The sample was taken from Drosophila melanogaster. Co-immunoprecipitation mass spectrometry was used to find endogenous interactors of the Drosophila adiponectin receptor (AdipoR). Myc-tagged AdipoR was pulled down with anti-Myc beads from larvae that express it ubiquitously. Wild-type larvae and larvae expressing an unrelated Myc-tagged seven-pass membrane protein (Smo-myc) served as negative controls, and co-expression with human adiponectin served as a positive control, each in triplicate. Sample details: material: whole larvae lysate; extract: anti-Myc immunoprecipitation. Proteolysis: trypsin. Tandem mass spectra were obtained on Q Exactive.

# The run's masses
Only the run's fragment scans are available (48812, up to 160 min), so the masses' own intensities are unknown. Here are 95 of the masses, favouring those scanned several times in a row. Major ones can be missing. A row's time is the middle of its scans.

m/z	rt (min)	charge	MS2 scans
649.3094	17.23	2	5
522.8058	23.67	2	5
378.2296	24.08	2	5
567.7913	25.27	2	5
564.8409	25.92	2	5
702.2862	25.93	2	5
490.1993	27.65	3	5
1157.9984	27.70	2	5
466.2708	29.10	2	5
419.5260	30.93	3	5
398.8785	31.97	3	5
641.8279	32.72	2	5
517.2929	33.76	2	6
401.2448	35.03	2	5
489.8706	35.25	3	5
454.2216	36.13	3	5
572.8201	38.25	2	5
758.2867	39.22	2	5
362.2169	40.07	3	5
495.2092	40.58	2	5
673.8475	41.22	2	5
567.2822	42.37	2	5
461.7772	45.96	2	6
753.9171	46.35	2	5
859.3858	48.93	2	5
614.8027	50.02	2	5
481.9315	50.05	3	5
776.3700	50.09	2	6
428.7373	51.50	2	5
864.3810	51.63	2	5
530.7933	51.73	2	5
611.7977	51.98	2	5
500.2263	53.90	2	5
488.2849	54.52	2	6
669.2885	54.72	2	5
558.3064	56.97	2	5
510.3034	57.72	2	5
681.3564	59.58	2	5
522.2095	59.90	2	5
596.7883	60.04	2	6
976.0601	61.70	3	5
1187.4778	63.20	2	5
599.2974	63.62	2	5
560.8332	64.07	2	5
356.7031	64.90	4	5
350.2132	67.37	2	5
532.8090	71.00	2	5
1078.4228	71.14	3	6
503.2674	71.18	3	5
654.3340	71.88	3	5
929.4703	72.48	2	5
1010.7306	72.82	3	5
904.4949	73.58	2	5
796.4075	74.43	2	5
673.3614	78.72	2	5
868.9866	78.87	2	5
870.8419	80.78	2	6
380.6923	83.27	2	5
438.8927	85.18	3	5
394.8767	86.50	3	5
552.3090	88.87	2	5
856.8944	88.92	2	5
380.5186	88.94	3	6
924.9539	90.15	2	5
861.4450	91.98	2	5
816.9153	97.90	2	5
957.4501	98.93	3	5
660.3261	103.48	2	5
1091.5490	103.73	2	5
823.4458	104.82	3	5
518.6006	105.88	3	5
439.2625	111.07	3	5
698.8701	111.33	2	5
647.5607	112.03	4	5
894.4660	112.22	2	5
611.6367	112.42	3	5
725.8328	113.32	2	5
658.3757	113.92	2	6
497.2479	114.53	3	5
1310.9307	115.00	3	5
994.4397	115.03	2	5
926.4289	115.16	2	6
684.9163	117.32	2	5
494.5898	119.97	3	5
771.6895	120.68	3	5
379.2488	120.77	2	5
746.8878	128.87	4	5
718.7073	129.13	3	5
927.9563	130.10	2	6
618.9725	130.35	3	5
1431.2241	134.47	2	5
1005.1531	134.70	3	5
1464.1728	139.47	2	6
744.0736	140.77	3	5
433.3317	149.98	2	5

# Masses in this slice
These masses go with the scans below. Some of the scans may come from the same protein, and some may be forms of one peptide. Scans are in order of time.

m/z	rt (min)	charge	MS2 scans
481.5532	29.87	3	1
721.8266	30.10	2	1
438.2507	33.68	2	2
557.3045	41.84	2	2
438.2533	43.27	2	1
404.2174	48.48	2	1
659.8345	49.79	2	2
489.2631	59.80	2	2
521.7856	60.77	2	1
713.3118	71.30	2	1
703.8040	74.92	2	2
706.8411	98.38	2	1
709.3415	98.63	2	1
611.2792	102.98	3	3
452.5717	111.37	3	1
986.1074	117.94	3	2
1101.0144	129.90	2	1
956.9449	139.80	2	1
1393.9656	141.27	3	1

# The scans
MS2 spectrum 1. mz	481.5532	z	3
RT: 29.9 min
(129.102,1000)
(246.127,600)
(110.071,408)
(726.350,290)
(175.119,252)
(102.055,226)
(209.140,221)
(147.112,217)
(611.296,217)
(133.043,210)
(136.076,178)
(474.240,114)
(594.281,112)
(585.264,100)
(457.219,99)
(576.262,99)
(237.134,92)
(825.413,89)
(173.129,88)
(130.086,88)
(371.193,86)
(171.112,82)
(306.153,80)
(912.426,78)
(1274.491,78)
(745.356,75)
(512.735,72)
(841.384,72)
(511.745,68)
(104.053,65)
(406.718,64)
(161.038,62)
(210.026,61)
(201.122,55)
Candidates:
- C(cam)IEQATEHANNR [confident]
Explained peaks: a2 246.13; imm. H 110.07; y1 175.12; imm. E 102.06; y5 611.30; a1 133.04; y4 474.24; y5-NH3 594.28; y10²⁺ 585.26; y4-NH3 457.22; y10-H2O²⁺ 576.26; int IEQ 371.19; y5²⁺ 306.15; y8 912.43; y7 841.38; y9-H2O²⁺ 511.75

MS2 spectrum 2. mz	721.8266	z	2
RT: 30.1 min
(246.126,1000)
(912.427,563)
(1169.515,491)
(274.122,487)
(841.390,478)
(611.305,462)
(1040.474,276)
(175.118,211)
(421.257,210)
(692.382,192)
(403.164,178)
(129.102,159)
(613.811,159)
Same neutral mass as scan 1, in a different charge state and at about the same time. Shared peaks include that scan's y1, y5, y7 and y8.
Candidates:
- C(cam)IEQATEHANNR [confident]
Explained peaks: a2 246.13; y8 912.43; y10 1169.52; b2 274.12; y7 841.39; y5 611.31; y9 1040.47; y1 175.12; b3 403.16

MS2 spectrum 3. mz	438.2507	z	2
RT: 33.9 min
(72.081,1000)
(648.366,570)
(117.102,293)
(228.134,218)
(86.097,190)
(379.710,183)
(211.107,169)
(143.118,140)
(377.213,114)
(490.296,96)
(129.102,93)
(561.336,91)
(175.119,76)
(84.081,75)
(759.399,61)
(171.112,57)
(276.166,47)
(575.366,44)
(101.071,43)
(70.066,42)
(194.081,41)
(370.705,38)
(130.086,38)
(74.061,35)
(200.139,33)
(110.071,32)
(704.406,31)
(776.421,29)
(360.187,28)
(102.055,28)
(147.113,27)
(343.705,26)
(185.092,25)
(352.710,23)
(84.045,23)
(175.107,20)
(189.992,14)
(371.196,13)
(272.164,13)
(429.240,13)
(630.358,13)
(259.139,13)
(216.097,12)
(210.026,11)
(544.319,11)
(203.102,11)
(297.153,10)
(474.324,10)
Candidates:
- VQSALTTR [confident]
Explained peaks: imm. V 72.08; y6 648.37; b2 228.13; imm. L/I 86.10; y7-H2O²⁺ 379.71; b2-NH3 211.11; y3 377.21; y4 490.30; y5 561.34; y1 175.12; y7-NH3 759.40; y2 276.17; imm. Q 101.07; imm. T 74.06; a2 200.14; y7 776.42; y3-NH3 360.19; int TT-H2O 185.09; imm. Q-NH3 84.05; int TT-CO 175.11; y5-H2O²⁺ 272.16; p-H2O²⁺ 429.24; y6-H2O 630.36; y2-NH3 259.14; int QS 216.10; int TT 203.10; b3-H2O 297.15

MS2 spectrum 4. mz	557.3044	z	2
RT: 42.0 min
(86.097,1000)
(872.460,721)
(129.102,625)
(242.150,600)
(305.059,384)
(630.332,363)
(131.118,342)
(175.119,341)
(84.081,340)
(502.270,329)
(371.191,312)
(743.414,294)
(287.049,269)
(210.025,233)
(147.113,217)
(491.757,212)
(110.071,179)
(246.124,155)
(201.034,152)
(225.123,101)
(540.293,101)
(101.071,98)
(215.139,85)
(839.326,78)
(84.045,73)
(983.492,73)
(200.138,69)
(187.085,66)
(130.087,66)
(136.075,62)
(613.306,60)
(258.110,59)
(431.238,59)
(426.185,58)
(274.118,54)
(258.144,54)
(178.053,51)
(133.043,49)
Candidates:
- LQEIQAQQR [confident]
Explained peaks: imm. L/I 86.10; y7 872.46; b2 242.15; y5 630.33; y1 175.12; y4 502.27; b3 371.19; y6 743.41; y8-H2O²⁺ 491.76; b2-NH3 225.12; imm. Q 101.07; imm. E-H2O 84.05; y8-NH3 983.49; y5-NH3 613.31; int QE 258.11; y3 431.24

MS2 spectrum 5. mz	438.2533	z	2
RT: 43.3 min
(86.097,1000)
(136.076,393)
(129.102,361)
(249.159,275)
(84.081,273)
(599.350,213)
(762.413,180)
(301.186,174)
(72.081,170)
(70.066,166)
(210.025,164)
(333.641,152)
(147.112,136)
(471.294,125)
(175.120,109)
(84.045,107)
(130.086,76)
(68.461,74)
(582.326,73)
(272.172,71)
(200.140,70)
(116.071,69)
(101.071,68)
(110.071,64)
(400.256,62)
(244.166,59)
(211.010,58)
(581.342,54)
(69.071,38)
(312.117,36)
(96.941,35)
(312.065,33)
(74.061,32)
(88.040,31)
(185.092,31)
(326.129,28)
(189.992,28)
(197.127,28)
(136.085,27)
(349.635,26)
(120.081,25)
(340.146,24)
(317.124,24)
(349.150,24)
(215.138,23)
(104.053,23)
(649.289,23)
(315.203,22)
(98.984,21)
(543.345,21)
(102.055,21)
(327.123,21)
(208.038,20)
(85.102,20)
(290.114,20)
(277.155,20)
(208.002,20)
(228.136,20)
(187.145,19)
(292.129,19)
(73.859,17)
Candidates:
- IYQAVGPK [confident]
Explained peaks: imm. L/I 86.10; imm. Y 136.08; y1-H2O 129.10; a2 249.16; imm. K-NH3 84.08; y6 599.35; y7 762.41; y3 301.19; imm. V 72.08; imm. P 70.07; y1 147.11; y5 471.29; imm. Q-NH3 84.05; y1-NH3 130.09; y6-NH3 582.33; imm. Q 101.07; y4 400.26; y2 244.17; b2 277.16; int AVG 228.14; int YQ 292.13

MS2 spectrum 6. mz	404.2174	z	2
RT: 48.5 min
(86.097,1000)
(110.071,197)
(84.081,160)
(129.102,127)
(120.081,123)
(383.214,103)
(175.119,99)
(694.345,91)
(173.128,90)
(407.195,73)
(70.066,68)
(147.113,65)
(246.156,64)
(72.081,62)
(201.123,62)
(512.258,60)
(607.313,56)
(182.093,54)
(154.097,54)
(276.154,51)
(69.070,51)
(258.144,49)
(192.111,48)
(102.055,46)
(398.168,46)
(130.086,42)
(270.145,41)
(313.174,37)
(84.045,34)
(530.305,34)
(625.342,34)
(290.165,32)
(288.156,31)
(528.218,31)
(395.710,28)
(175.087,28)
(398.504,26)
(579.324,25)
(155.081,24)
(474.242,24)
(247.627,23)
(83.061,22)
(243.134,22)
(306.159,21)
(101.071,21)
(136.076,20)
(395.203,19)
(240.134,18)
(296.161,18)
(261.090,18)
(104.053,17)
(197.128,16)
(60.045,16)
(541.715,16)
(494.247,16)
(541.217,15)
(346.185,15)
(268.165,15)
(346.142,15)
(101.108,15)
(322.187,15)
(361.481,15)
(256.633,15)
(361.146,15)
Candidates:
- ISSLMEK [confident]
Explained peaks: imm. L/I 86.10; imm. K-NH3 84.08; y1-H2O 129.10; y6 694.35; a2 173.13; y3 407.20; y1 147.11; b2 201.12; y5 607.31; y2 276.15; y2-H2O 258.14; imm. E 102.06; y1-NH3 130.09; b3-H2O 270.15; imm. E-H2O 84.05; b3 288.16; p-NH3²⁺ 395.71; int ME 261.09; imm. M 104.05; imm. S 60.05; imm. K 101.11

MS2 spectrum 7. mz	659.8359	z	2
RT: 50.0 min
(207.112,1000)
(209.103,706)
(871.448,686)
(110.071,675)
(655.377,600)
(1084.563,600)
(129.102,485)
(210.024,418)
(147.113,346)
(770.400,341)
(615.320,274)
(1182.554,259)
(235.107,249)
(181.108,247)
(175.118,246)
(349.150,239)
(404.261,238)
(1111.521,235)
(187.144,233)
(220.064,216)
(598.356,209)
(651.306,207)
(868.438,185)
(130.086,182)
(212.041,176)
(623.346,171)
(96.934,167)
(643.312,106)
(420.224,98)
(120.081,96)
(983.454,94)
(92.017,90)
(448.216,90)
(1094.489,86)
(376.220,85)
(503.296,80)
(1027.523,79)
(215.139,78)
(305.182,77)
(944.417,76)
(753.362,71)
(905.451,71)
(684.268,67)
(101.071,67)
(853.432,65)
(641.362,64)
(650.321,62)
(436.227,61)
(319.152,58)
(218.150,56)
Candidates:
- SFGGVTN(deam)GPPEKK [confident]
Explained peaks: a2 207.11; y8 871.45; y6 655.38; y11 1084.56; y1-H2O 129.10; y1 147.11; y7 770.40; b2 235.11; b4 349.15; y5 598.36; y1-NH3 130.09; a5 420.22; imm. F 120.08; b5 448.22; y10 1027.52; y8-H2O 853.43; y8²⁺ 436.23

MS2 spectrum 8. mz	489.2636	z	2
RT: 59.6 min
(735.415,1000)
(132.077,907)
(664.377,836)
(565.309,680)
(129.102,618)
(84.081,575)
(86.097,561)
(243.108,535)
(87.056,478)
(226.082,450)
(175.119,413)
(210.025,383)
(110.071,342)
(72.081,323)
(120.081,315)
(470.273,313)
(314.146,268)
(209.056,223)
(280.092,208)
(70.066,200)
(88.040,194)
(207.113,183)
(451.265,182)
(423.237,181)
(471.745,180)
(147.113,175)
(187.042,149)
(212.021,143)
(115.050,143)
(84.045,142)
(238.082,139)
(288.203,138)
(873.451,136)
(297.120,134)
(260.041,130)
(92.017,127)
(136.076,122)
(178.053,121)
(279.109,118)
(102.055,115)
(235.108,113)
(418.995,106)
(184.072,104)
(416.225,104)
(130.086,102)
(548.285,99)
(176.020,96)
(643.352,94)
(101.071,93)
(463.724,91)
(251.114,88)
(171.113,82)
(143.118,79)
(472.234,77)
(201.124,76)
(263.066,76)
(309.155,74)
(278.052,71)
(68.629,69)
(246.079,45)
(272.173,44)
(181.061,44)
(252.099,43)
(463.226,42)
Candidates:
- NQAVNYLR [confident]
Explained peaks: y6 735.42; y5 664.38; y4 565.31; imm. L/I 86.10; b2 243.11; a1 87.06; b2-NH3 226.08; y1 175.12; imm. V 72.08; b3 314.15; y3 451.27; imm. Q-NH3 84.05; y2 288.20; b3-NH3 297.12; imm. Y 136.08; y4-NH3 548.29; imm. Q 101.07; int AV 171.11; int AV-CO 143.12

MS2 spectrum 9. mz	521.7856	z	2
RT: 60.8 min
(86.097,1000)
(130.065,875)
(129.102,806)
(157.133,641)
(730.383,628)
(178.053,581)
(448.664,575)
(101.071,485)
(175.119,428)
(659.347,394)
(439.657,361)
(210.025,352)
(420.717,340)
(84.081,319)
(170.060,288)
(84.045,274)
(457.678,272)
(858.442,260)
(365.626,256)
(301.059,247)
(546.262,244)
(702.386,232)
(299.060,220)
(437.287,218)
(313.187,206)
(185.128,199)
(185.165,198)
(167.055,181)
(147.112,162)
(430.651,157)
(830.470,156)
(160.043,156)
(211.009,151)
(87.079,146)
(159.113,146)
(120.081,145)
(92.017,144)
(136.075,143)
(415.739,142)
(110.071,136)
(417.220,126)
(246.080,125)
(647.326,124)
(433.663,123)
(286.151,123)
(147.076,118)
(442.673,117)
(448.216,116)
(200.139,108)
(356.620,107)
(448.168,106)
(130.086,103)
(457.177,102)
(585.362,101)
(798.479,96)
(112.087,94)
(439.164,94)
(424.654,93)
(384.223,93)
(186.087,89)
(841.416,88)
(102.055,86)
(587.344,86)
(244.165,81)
Candidates:
- KPSAINEQR [confident]
Explained peaks: imm. L/I 86.10; y6 730.38; imm. Q 101.07; y1 175.12; y5 659.35; imm. K-NH3 84.08; imm. E-H2O 84.05; y4 546.26; b3 313.19; y2-NH3 286.15; imm. R-NH3 112.09; b4 384.22; imm. E 102.06

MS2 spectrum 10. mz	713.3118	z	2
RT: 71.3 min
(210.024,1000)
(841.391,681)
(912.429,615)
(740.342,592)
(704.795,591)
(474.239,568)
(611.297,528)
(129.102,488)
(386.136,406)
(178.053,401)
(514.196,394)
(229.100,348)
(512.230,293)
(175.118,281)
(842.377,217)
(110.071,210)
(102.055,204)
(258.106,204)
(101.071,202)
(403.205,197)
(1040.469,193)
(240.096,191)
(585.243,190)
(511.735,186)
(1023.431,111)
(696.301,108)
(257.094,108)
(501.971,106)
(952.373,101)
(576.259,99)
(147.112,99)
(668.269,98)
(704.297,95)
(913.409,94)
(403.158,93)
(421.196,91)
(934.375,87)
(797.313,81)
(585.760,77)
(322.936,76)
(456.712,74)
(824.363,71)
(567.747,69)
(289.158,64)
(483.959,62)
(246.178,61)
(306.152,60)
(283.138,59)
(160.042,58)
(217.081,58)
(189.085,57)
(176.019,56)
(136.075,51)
Relative to scan 1, the neutral mass is about 17.03 Da lighter. Recurring here: that scan's y1, y4, y5, y7 and y8.
Candidates:
- C(pyrocam)IEQATEHANNR [likely]
Explained peaks: y7 841.39; y8 912.43; y6 740.34; p-NH3²⁺ 704.80; y4 474.24; y5 611.30; b3 386.14; b4 514.20; a2 229.10; y9-NH3²⁺ 512.23; y1 175.12; imm. H 110.07; imm. E 102.06; int EQ 258.11; imm. Q 101.07; y3 403.21; y9 1040.47; int EQ-H2O 240.10; b5 585.24; y9-H2O²⁺ 511.74; b9 1023.43; b2 257.09; b8 952.37; y10-H2O²⁺ 576.26; b6-H2O 668.27; p-H2O²⁺ 704.30; y7²⁺ 421.20; b8-H2O 934.38; b7-H2O 797.31; y8²⁺ 456.71; y7-NH3 824.36; y2 289.16

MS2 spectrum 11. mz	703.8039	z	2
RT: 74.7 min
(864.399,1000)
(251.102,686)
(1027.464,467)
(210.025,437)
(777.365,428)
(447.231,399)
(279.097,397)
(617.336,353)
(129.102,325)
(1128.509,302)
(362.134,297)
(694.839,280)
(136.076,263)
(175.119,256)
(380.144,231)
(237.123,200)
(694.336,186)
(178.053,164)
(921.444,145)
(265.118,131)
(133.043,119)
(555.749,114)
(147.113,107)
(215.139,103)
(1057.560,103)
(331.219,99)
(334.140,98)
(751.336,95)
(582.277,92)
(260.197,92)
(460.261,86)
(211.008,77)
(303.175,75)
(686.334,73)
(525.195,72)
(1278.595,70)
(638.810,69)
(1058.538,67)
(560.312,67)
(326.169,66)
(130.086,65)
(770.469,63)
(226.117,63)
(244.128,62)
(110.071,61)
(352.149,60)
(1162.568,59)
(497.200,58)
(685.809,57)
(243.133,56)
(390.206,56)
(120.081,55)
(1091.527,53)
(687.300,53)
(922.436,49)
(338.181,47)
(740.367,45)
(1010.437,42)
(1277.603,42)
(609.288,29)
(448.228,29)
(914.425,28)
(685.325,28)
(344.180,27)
Candidates:
- DYTYSC(cam)GIGSGAR [confident]
Explained peaks: y9 864.40; a2 251.10; y10 1027.46; y8 777.37; y5 447.23; b2 279.10; y7 617.34; y11 1128.51; b3-H2O 362.13; imm. Y 136.08; y1 175.12; b3 380.14; int YT-CO 237.12; int YT 265.12; imm. C(cam) 133.04; y11-H2O²⁺ 555.75; y3 303.18; b4-H2O 525.20; y6 560.31; a3 352.15; y4 390.21; y10-NH3 1010.44

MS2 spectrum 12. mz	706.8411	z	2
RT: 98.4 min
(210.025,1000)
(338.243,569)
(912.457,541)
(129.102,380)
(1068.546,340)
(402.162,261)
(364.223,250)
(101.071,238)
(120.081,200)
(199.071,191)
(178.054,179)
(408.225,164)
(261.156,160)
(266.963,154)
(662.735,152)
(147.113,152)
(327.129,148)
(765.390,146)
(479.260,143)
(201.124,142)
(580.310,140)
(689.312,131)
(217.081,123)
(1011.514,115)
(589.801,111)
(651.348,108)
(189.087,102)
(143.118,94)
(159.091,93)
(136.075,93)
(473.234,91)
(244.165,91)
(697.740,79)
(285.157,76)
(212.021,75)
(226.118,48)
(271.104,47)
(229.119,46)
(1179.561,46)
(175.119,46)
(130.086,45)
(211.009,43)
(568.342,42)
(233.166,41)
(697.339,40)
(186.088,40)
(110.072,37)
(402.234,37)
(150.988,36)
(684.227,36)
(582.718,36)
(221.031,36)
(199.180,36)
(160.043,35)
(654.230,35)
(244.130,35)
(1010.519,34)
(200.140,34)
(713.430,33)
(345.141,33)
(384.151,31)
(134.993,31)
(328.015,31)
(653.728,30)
Candidates:
- DTQGVFNATAFNK [confident]
Explained peaks: y8 912.46; y1-H2O 129.10; y10 1068.55; b4 402.16; imm. Q 101.07; imm. F 120.08; b2-H2O 199.07; y3 408.23; y2 261.16; y1 147.11; b3-H2O 327.13; y7 765.39; y4 479.26; y5 580.31; b2 217.08; y11-H2O²⁺ 589.80; y6 651.35; a2 189.09; int QGV 285.16; y1-NH3 130.09; int QG 186.09; y2-NH3 244.13; b3 345.14; b4-H2O 384.15

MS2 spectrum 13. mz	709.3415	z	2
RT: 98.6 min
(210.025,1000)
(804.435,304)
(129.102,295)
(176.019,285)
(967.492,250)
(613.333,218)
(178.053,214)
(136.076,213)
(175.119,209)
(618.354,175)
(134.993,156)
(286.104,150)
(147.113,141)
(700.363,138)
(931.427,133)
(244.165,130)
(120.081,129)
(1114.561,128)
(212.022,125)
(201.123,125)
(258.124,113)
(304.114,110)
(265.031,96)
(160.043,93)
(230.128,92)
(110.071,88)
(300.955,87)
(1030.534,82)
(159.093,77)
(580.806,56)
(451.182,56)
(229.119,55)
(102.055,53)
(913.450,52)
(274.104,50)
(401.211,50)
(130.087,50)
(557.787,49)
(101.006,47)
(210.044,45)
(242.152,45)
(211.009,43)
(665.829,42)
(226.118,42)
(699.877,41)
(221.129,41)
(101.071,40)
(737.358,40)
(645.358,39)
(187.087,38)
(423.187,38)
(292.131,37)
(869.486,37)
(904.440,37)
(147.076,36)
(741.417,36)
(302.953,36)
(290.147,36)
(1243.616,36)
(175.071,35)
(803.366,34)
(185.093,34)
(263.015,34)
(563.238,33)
Candidates:
- SSEFYWTVKDR [confident]
Explained peaks: y6 804.44; y7 967.49; imm. Y 136.08; y1 175.12; y5 618.35; b3-H2O 286.10; imm. F 120.08; y8 1114.56; b3 304.11; imm. W 159.09; b4 451.18; imm. E 102.06; y3-NH3 401.21; y8²⁺ 557.79; y10²⁺ 665.83; a4 423.19; a2 147.08; y2 290.15; y9 1243.62; b2 175.07

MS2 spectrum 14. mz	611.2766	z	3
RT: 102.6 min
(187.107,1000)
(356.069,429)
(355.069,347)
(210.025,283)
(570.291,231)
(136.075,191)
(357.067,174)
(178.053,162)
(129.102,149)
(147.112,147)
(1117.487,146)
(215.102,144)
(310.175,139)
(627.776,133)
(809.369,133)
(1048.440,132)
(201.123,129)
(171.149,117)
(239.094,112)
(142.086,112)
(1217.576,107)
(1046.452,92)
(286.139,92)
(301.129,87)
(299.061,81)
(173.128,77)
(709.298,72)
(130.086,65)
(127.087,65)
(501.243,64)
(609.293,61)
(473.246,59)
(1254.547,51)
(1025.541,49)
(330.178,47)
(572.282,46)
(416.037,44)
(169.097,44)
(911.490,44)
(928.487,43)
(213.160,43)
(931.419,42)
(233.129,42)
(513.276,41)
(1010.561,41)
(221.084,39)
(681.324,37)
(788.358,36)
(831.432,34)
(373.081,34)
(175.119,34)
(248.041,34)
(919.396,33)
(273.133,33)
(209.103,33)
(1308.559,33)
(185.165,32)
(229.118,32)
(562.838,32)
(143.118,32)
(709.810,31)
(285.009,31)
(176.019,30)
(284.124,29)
Candidates:
- DVSIYHADTMEPYYK [confident]
Explained peaks: a2 187.11; y4 570.29; imm. Y 136.08; y1-H2O 129.10; y1 147.11; y9 1117.49; b2 215.10; y2 310.18; y10²⁺ 627.78; y13²⁺ 809.37; int SI 201.12; y8 1046.45; int YH 301.13; int SI-CO 173.13; y11²⁺ 709.30; y1-NH3 130.09; int SIYH 501.24; y3 473.25; y10 1254.55; y7 931.42; y5-H2O 681.32; int YH-CO 273.13; int HA 209.10; b3-H2O 284.12

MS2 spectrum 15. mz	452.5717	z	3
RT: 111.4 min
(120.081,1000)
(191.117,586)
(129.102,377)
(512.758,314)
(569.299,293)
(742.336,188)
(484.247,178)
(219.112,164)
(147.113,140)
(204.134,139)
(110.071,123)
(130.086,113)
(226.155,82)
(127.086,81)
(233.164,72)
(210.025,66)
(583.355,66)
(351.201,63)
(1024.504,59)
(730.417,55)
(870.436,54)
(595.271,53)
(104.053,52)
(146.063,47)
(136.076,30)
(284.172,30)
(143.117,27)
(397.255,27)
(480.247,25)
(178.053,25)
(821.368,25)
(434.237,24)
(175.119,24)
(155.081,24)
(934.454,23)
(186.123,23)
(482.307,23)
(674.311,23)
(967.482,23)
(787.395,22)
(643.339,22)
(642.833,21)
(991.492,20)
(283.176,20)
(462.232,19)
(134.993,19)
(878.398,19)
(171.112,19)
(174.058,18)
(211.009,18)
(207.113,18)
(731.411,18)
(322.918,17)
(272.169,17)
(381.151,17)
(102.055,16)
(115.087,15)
Candidates:
- AFLGPKFDEFGK [confident]
Explained peaks: imm. F 120.08; a2 191.12; y1-H2O 129.10; y9²⁺ 512.76; y10²⁺ 569.30; y6 742.34; y8²⁺ 484.25; b2 219.11; y1 147.11; y2 204.13; y1-NH3 130.09; int PK 226.16; int GP-CO 127.09; y3 351.20; y9 1024.50; y7 870.44; y5 595.27; int LG-CO 143.12; y4 480.25; int GP 155.08; y2-H2O 186.12; y8 967.48; y11²⁺ isotope 643.34; y11²⁺ 642.83; int GPK 283.18; y4-H2O 462.23; int LG 171.11; imm. E 102.06

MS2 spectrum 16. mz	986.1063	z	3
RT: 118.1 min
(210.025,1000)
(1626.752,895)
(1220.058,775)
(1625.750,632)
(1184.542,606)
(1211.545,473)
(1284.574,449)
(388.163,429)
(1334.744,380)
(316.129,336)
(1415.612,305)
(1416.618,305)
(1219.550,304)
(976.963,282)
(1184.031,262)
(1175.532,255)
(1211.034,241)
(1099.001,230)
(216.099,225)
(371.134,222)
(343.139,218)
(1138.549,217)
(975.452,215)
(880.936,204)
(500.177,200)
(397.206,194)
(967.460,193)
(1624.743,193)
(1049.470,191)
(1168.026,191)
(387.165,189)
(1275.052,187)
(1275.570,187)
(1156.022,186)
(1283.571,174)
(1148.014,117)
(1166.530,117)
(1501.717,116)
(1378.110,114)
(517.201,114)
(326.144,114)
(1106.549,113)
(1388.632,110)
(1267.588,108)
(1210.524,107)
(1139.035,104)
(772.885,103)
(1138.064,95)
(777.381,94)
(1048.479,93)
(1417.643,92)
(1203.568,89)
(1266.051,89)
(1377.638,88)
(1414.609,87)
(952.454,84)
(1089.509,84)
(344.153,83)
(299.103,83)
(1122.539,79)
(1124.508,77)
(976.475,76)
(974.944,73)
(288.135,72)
Candidates: no peptide assigned

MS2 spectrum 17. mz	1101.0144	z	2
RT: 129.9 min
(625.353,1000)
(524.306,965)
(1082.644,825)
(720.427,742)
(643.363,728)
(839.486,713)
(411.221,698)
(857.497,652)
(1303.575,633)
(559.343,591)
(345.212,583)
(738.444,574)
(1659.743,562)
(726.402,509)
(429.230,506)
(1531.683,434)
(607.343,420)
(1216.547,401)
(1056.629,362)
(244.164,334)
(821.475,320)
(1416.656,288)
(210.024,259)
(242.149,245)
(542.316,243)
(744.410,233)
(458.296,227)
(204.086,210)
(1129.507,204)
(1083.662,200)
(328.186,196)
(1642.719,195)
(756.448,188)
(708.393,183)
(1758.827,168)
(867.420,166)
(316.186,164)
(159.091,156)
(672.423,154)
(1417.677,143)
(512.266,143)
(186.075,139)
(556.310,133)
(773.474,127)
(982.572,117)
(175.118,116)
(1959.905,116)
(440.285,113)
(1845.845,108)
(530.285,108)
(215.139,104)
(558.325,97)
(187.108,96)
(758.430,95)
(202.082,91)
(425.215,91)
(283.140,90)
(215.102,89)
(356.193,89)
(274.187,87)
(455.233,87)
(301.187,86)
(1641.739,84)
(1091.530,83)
Candidates:
- LQNSVQDLSSFDEYATEVR [probable]
Explained peaks: y11 1303.58; y14 1659.74; y13 1531.68; y10 1216.55; y12 1416.66; b2 242.15; y9 1129.51; y14-NH3 1642.72; y15 1758.83; y7 867.42; y1 175.12; y17 1959.91; y16 1845.85; b4-H2O 425.22; b3 356.19; y2 274.19; y14-H2O 1641.74

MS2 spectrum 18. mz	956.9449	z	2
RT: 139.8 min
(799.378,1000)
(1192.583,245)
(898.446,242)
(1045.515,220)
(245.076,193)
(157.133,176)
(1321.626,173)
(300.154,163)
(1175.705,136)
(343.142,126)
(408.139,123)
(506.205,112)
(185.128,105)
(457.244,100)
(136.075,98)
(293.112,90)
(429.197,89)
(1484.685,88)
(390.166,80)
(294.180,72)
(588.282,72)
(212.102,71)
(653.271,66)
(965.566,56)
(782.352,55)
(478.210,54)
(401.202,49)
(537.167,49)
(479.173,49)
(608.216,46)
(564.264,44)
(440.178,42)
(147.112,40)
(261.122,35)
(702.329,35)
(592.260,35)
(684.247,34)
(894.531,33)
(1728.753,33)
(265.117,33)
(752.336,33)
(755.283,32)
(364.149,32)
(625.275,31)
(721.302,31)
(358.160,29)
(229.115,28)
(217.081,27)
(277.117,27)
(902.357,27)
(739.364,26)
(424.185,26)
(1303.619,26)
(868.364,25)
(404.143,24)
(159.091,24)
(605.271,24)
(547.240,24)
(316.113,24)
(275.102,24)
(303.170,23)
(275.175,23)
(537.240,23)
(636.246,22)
Candidates:
- AIDEYEFFVPNMYFK [confident]
Explained peaks: y6 799.38; y9 1192.58; y7 898.45; y8 1045.52; int DE 245.08; a2 157.13; y10 1321.63; b3 300.15; int PNM 343.14; int DEY 408.14; int PNMY 506.21; b2 185.13; y3 457.24; imm. Y 136.08; int EY 293.11; b4 429.20; y11 1484.69; y2 294.18; y4 588.28; int PN 212.10; int PNMYF 653.27; y6-NH3 782.35; a4 401.20; a5 564.26; int YEF 440.18; y1 147.11; y5 702.33; b5 592.26; y13 1728.75; int EY-CO 265.12; b6 721.30; int IDE 358.16; int DE-CO 217.08; int EF 277.12; int EFF 424.19; y10-H2O 1303.62; b7 868.36; int EY-H2O 275.10
Likely also present: KLEEPIALAPIPYEFIA (2+), giving y6 739.36; b8 894.53; b9 965.57; b11 1175.71

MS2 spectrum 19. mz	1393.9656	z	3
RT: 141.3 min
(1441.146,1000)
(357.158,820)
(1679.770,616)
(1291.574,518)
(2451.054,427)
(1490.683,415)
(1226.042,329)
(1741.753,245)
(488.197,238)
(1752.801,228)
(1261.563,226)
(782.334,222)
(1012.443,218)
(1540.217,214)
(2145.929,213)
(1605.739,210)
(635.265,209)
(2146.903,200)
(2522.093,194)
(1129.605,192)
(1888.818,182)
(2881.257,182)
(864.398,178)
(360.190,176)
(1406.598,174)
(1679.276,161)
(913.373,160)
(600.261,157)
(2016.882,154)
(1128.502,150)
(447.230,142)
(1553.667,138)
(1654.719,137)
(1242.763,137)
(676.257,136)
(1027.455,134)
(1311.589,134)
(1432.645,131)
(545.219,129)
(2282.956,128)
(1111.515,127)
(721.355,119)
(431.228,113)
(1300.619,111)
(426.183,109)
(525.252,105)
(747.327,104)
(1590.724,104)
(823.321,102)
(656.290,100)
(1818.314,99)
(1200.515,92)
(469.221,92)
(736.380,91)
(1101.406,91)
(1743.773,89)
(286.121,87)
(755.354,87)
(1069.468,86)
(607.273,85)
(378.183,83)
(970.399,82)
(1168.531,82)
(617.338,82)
Against scan 11, the neutral mass is about 2773.28 Da heavier. Shared peaks include that scan's y5, y7, y9, y10 and y11.
Candidates:
- GMPMQMFFMVVPYVAPAHEQFSTFDYTYSC(cam)GIGSGAR [probable]
Explained peaks: y26²⁺ 1441.15; int PMQ 357.16; y30²⁺ isotope 1679.77; y12 1291.57; y22 2451.05; y27²⁺ 1490.68; y22²⁺ 1226.04; y16 1741.75; int MPMQ 488.20; y31²⁺ 1752.80; y23²⁺ 1261.56; int PMQMFF 782.33; y28²⁺ 1540.22; y19 2145.93; y29²⁺ 1605.74; int PMQMF 635.27; y23 2522.09; y17 1888.82; y26 2881.26; y9 864.40; int VPY 360.19; y13 1406.60; y30²⁺ 1679.28; y18 2016.88; y11 1128.50; y5 447.23; y14 1553.67; y15 1654.72; b6 676.26; y10 1027.46; y26-NH3²⁺ 1432.65; b5 545.22; y20 2282.96; int PYVA 431.23; int MFF 426.18; int FFMV 525.25; b7 823.32; y32²⁺ 1818.31; b10 1200.52; y31-H2O²⁺ 1743.77; b3 286.12; int FMV 378.18; b8 970.40; y7 617.34

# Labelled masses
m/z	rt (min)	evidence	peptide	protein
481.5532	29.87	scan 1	C(cam)IEQATEHANNR	Very long-chain specific acyl-CoA dehydrogenase, mitochondrial (C9QPI7)
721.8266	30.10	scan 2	C(cam)IEQATEHANNR	Very long-chain specific acyl-CoA dehydrogenase, mitochondrial (C9QPI7)
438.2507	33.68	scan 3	VQSALTTR	Chmp1
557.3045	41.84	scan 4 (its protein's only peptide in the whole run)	LQEIQAQQR	lectin-28C (rests on one peptide)
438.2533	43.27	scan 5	IYQAVGPK	NADH dehydrogenase [ubiquinone] 1 alpha subcomplex subunit 9, mitochondrial (A0A024E3A5)
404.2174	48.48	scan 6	ISSLMEK	Chmp1
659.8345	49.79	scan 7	SFGGVTN(deam)GPPEKK	Very long-chain specific acyl-CoA dehydrogenase, mitochondrial (C9QPI7)
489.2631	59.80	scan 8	NQAVNYLR	Chmp1
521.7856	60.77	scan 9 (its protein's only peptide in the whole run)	KPSAINEQR	RE59351p (B3DN74) (rests on one peptide)
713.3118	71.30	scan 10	C(pyrocam)IEQATEHANNR (uncertain)	Very long-chain specific acyl-CoA dehydrogenase, mitochondrial (C9QPI7), if the peptide is right
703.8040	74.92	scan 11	DYTYSC(cam)GIGSGAR	Lsp1beta (or a close relative)
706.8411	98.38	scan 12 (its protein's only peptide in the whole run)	DTQGVFNATAFNK	Glyoxylate reductase/hydroxypyruvate reductase (C6TP73) (rests on one peptide)
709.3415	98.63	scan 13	SSEFYWTVKDR	Lsp1beta
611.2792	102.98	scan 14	DVSIYHADTMEPYYK	Lsp1beta
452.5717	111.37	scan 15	AFLGPKFDEFGK	Lsp1beta
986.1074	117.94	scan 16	unknown	-
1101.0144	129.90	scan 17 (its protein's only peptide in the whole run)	LQNSVQDLSSFDEYATEVR	VhaSFD (rests on one peptide)
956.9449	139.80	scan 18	AIDEYEFFVPNMYFK	Lsp1beta
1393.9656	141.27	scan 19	GMPMQMFFMVVPYVAPAHEQFSTFDYTYSC(cam)GIGSGAR	Lsp1beta

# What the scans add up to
- Scans 1, 2 and 7: 2 peptides of Very long-chain specific acyl-CoA dehydrogenase, mitochondrial (CG7461-RB, C9QPI7). These scans cover residues 277-289 and 345-356 of its 644 residues. Scan 10 may belong here too.
- Scans 3, 6 and 8: 3 peptides of Charged multivesicular body protein 1, isoform A (Chmp1, Q95SH2). These scans cover residues 62-69, 81-88 and 113-119 of its 203 residues.
- Scans 11, 13, 14, 15, 18 and 19: 6 peptides of Larval serum protein 1 beta chain (Lsp1beta, P11996). These scans cover residues 588-599, 631-641, 685-721 and 735-764 of its 789 residues. 1 of the peptides could also come from a close relative.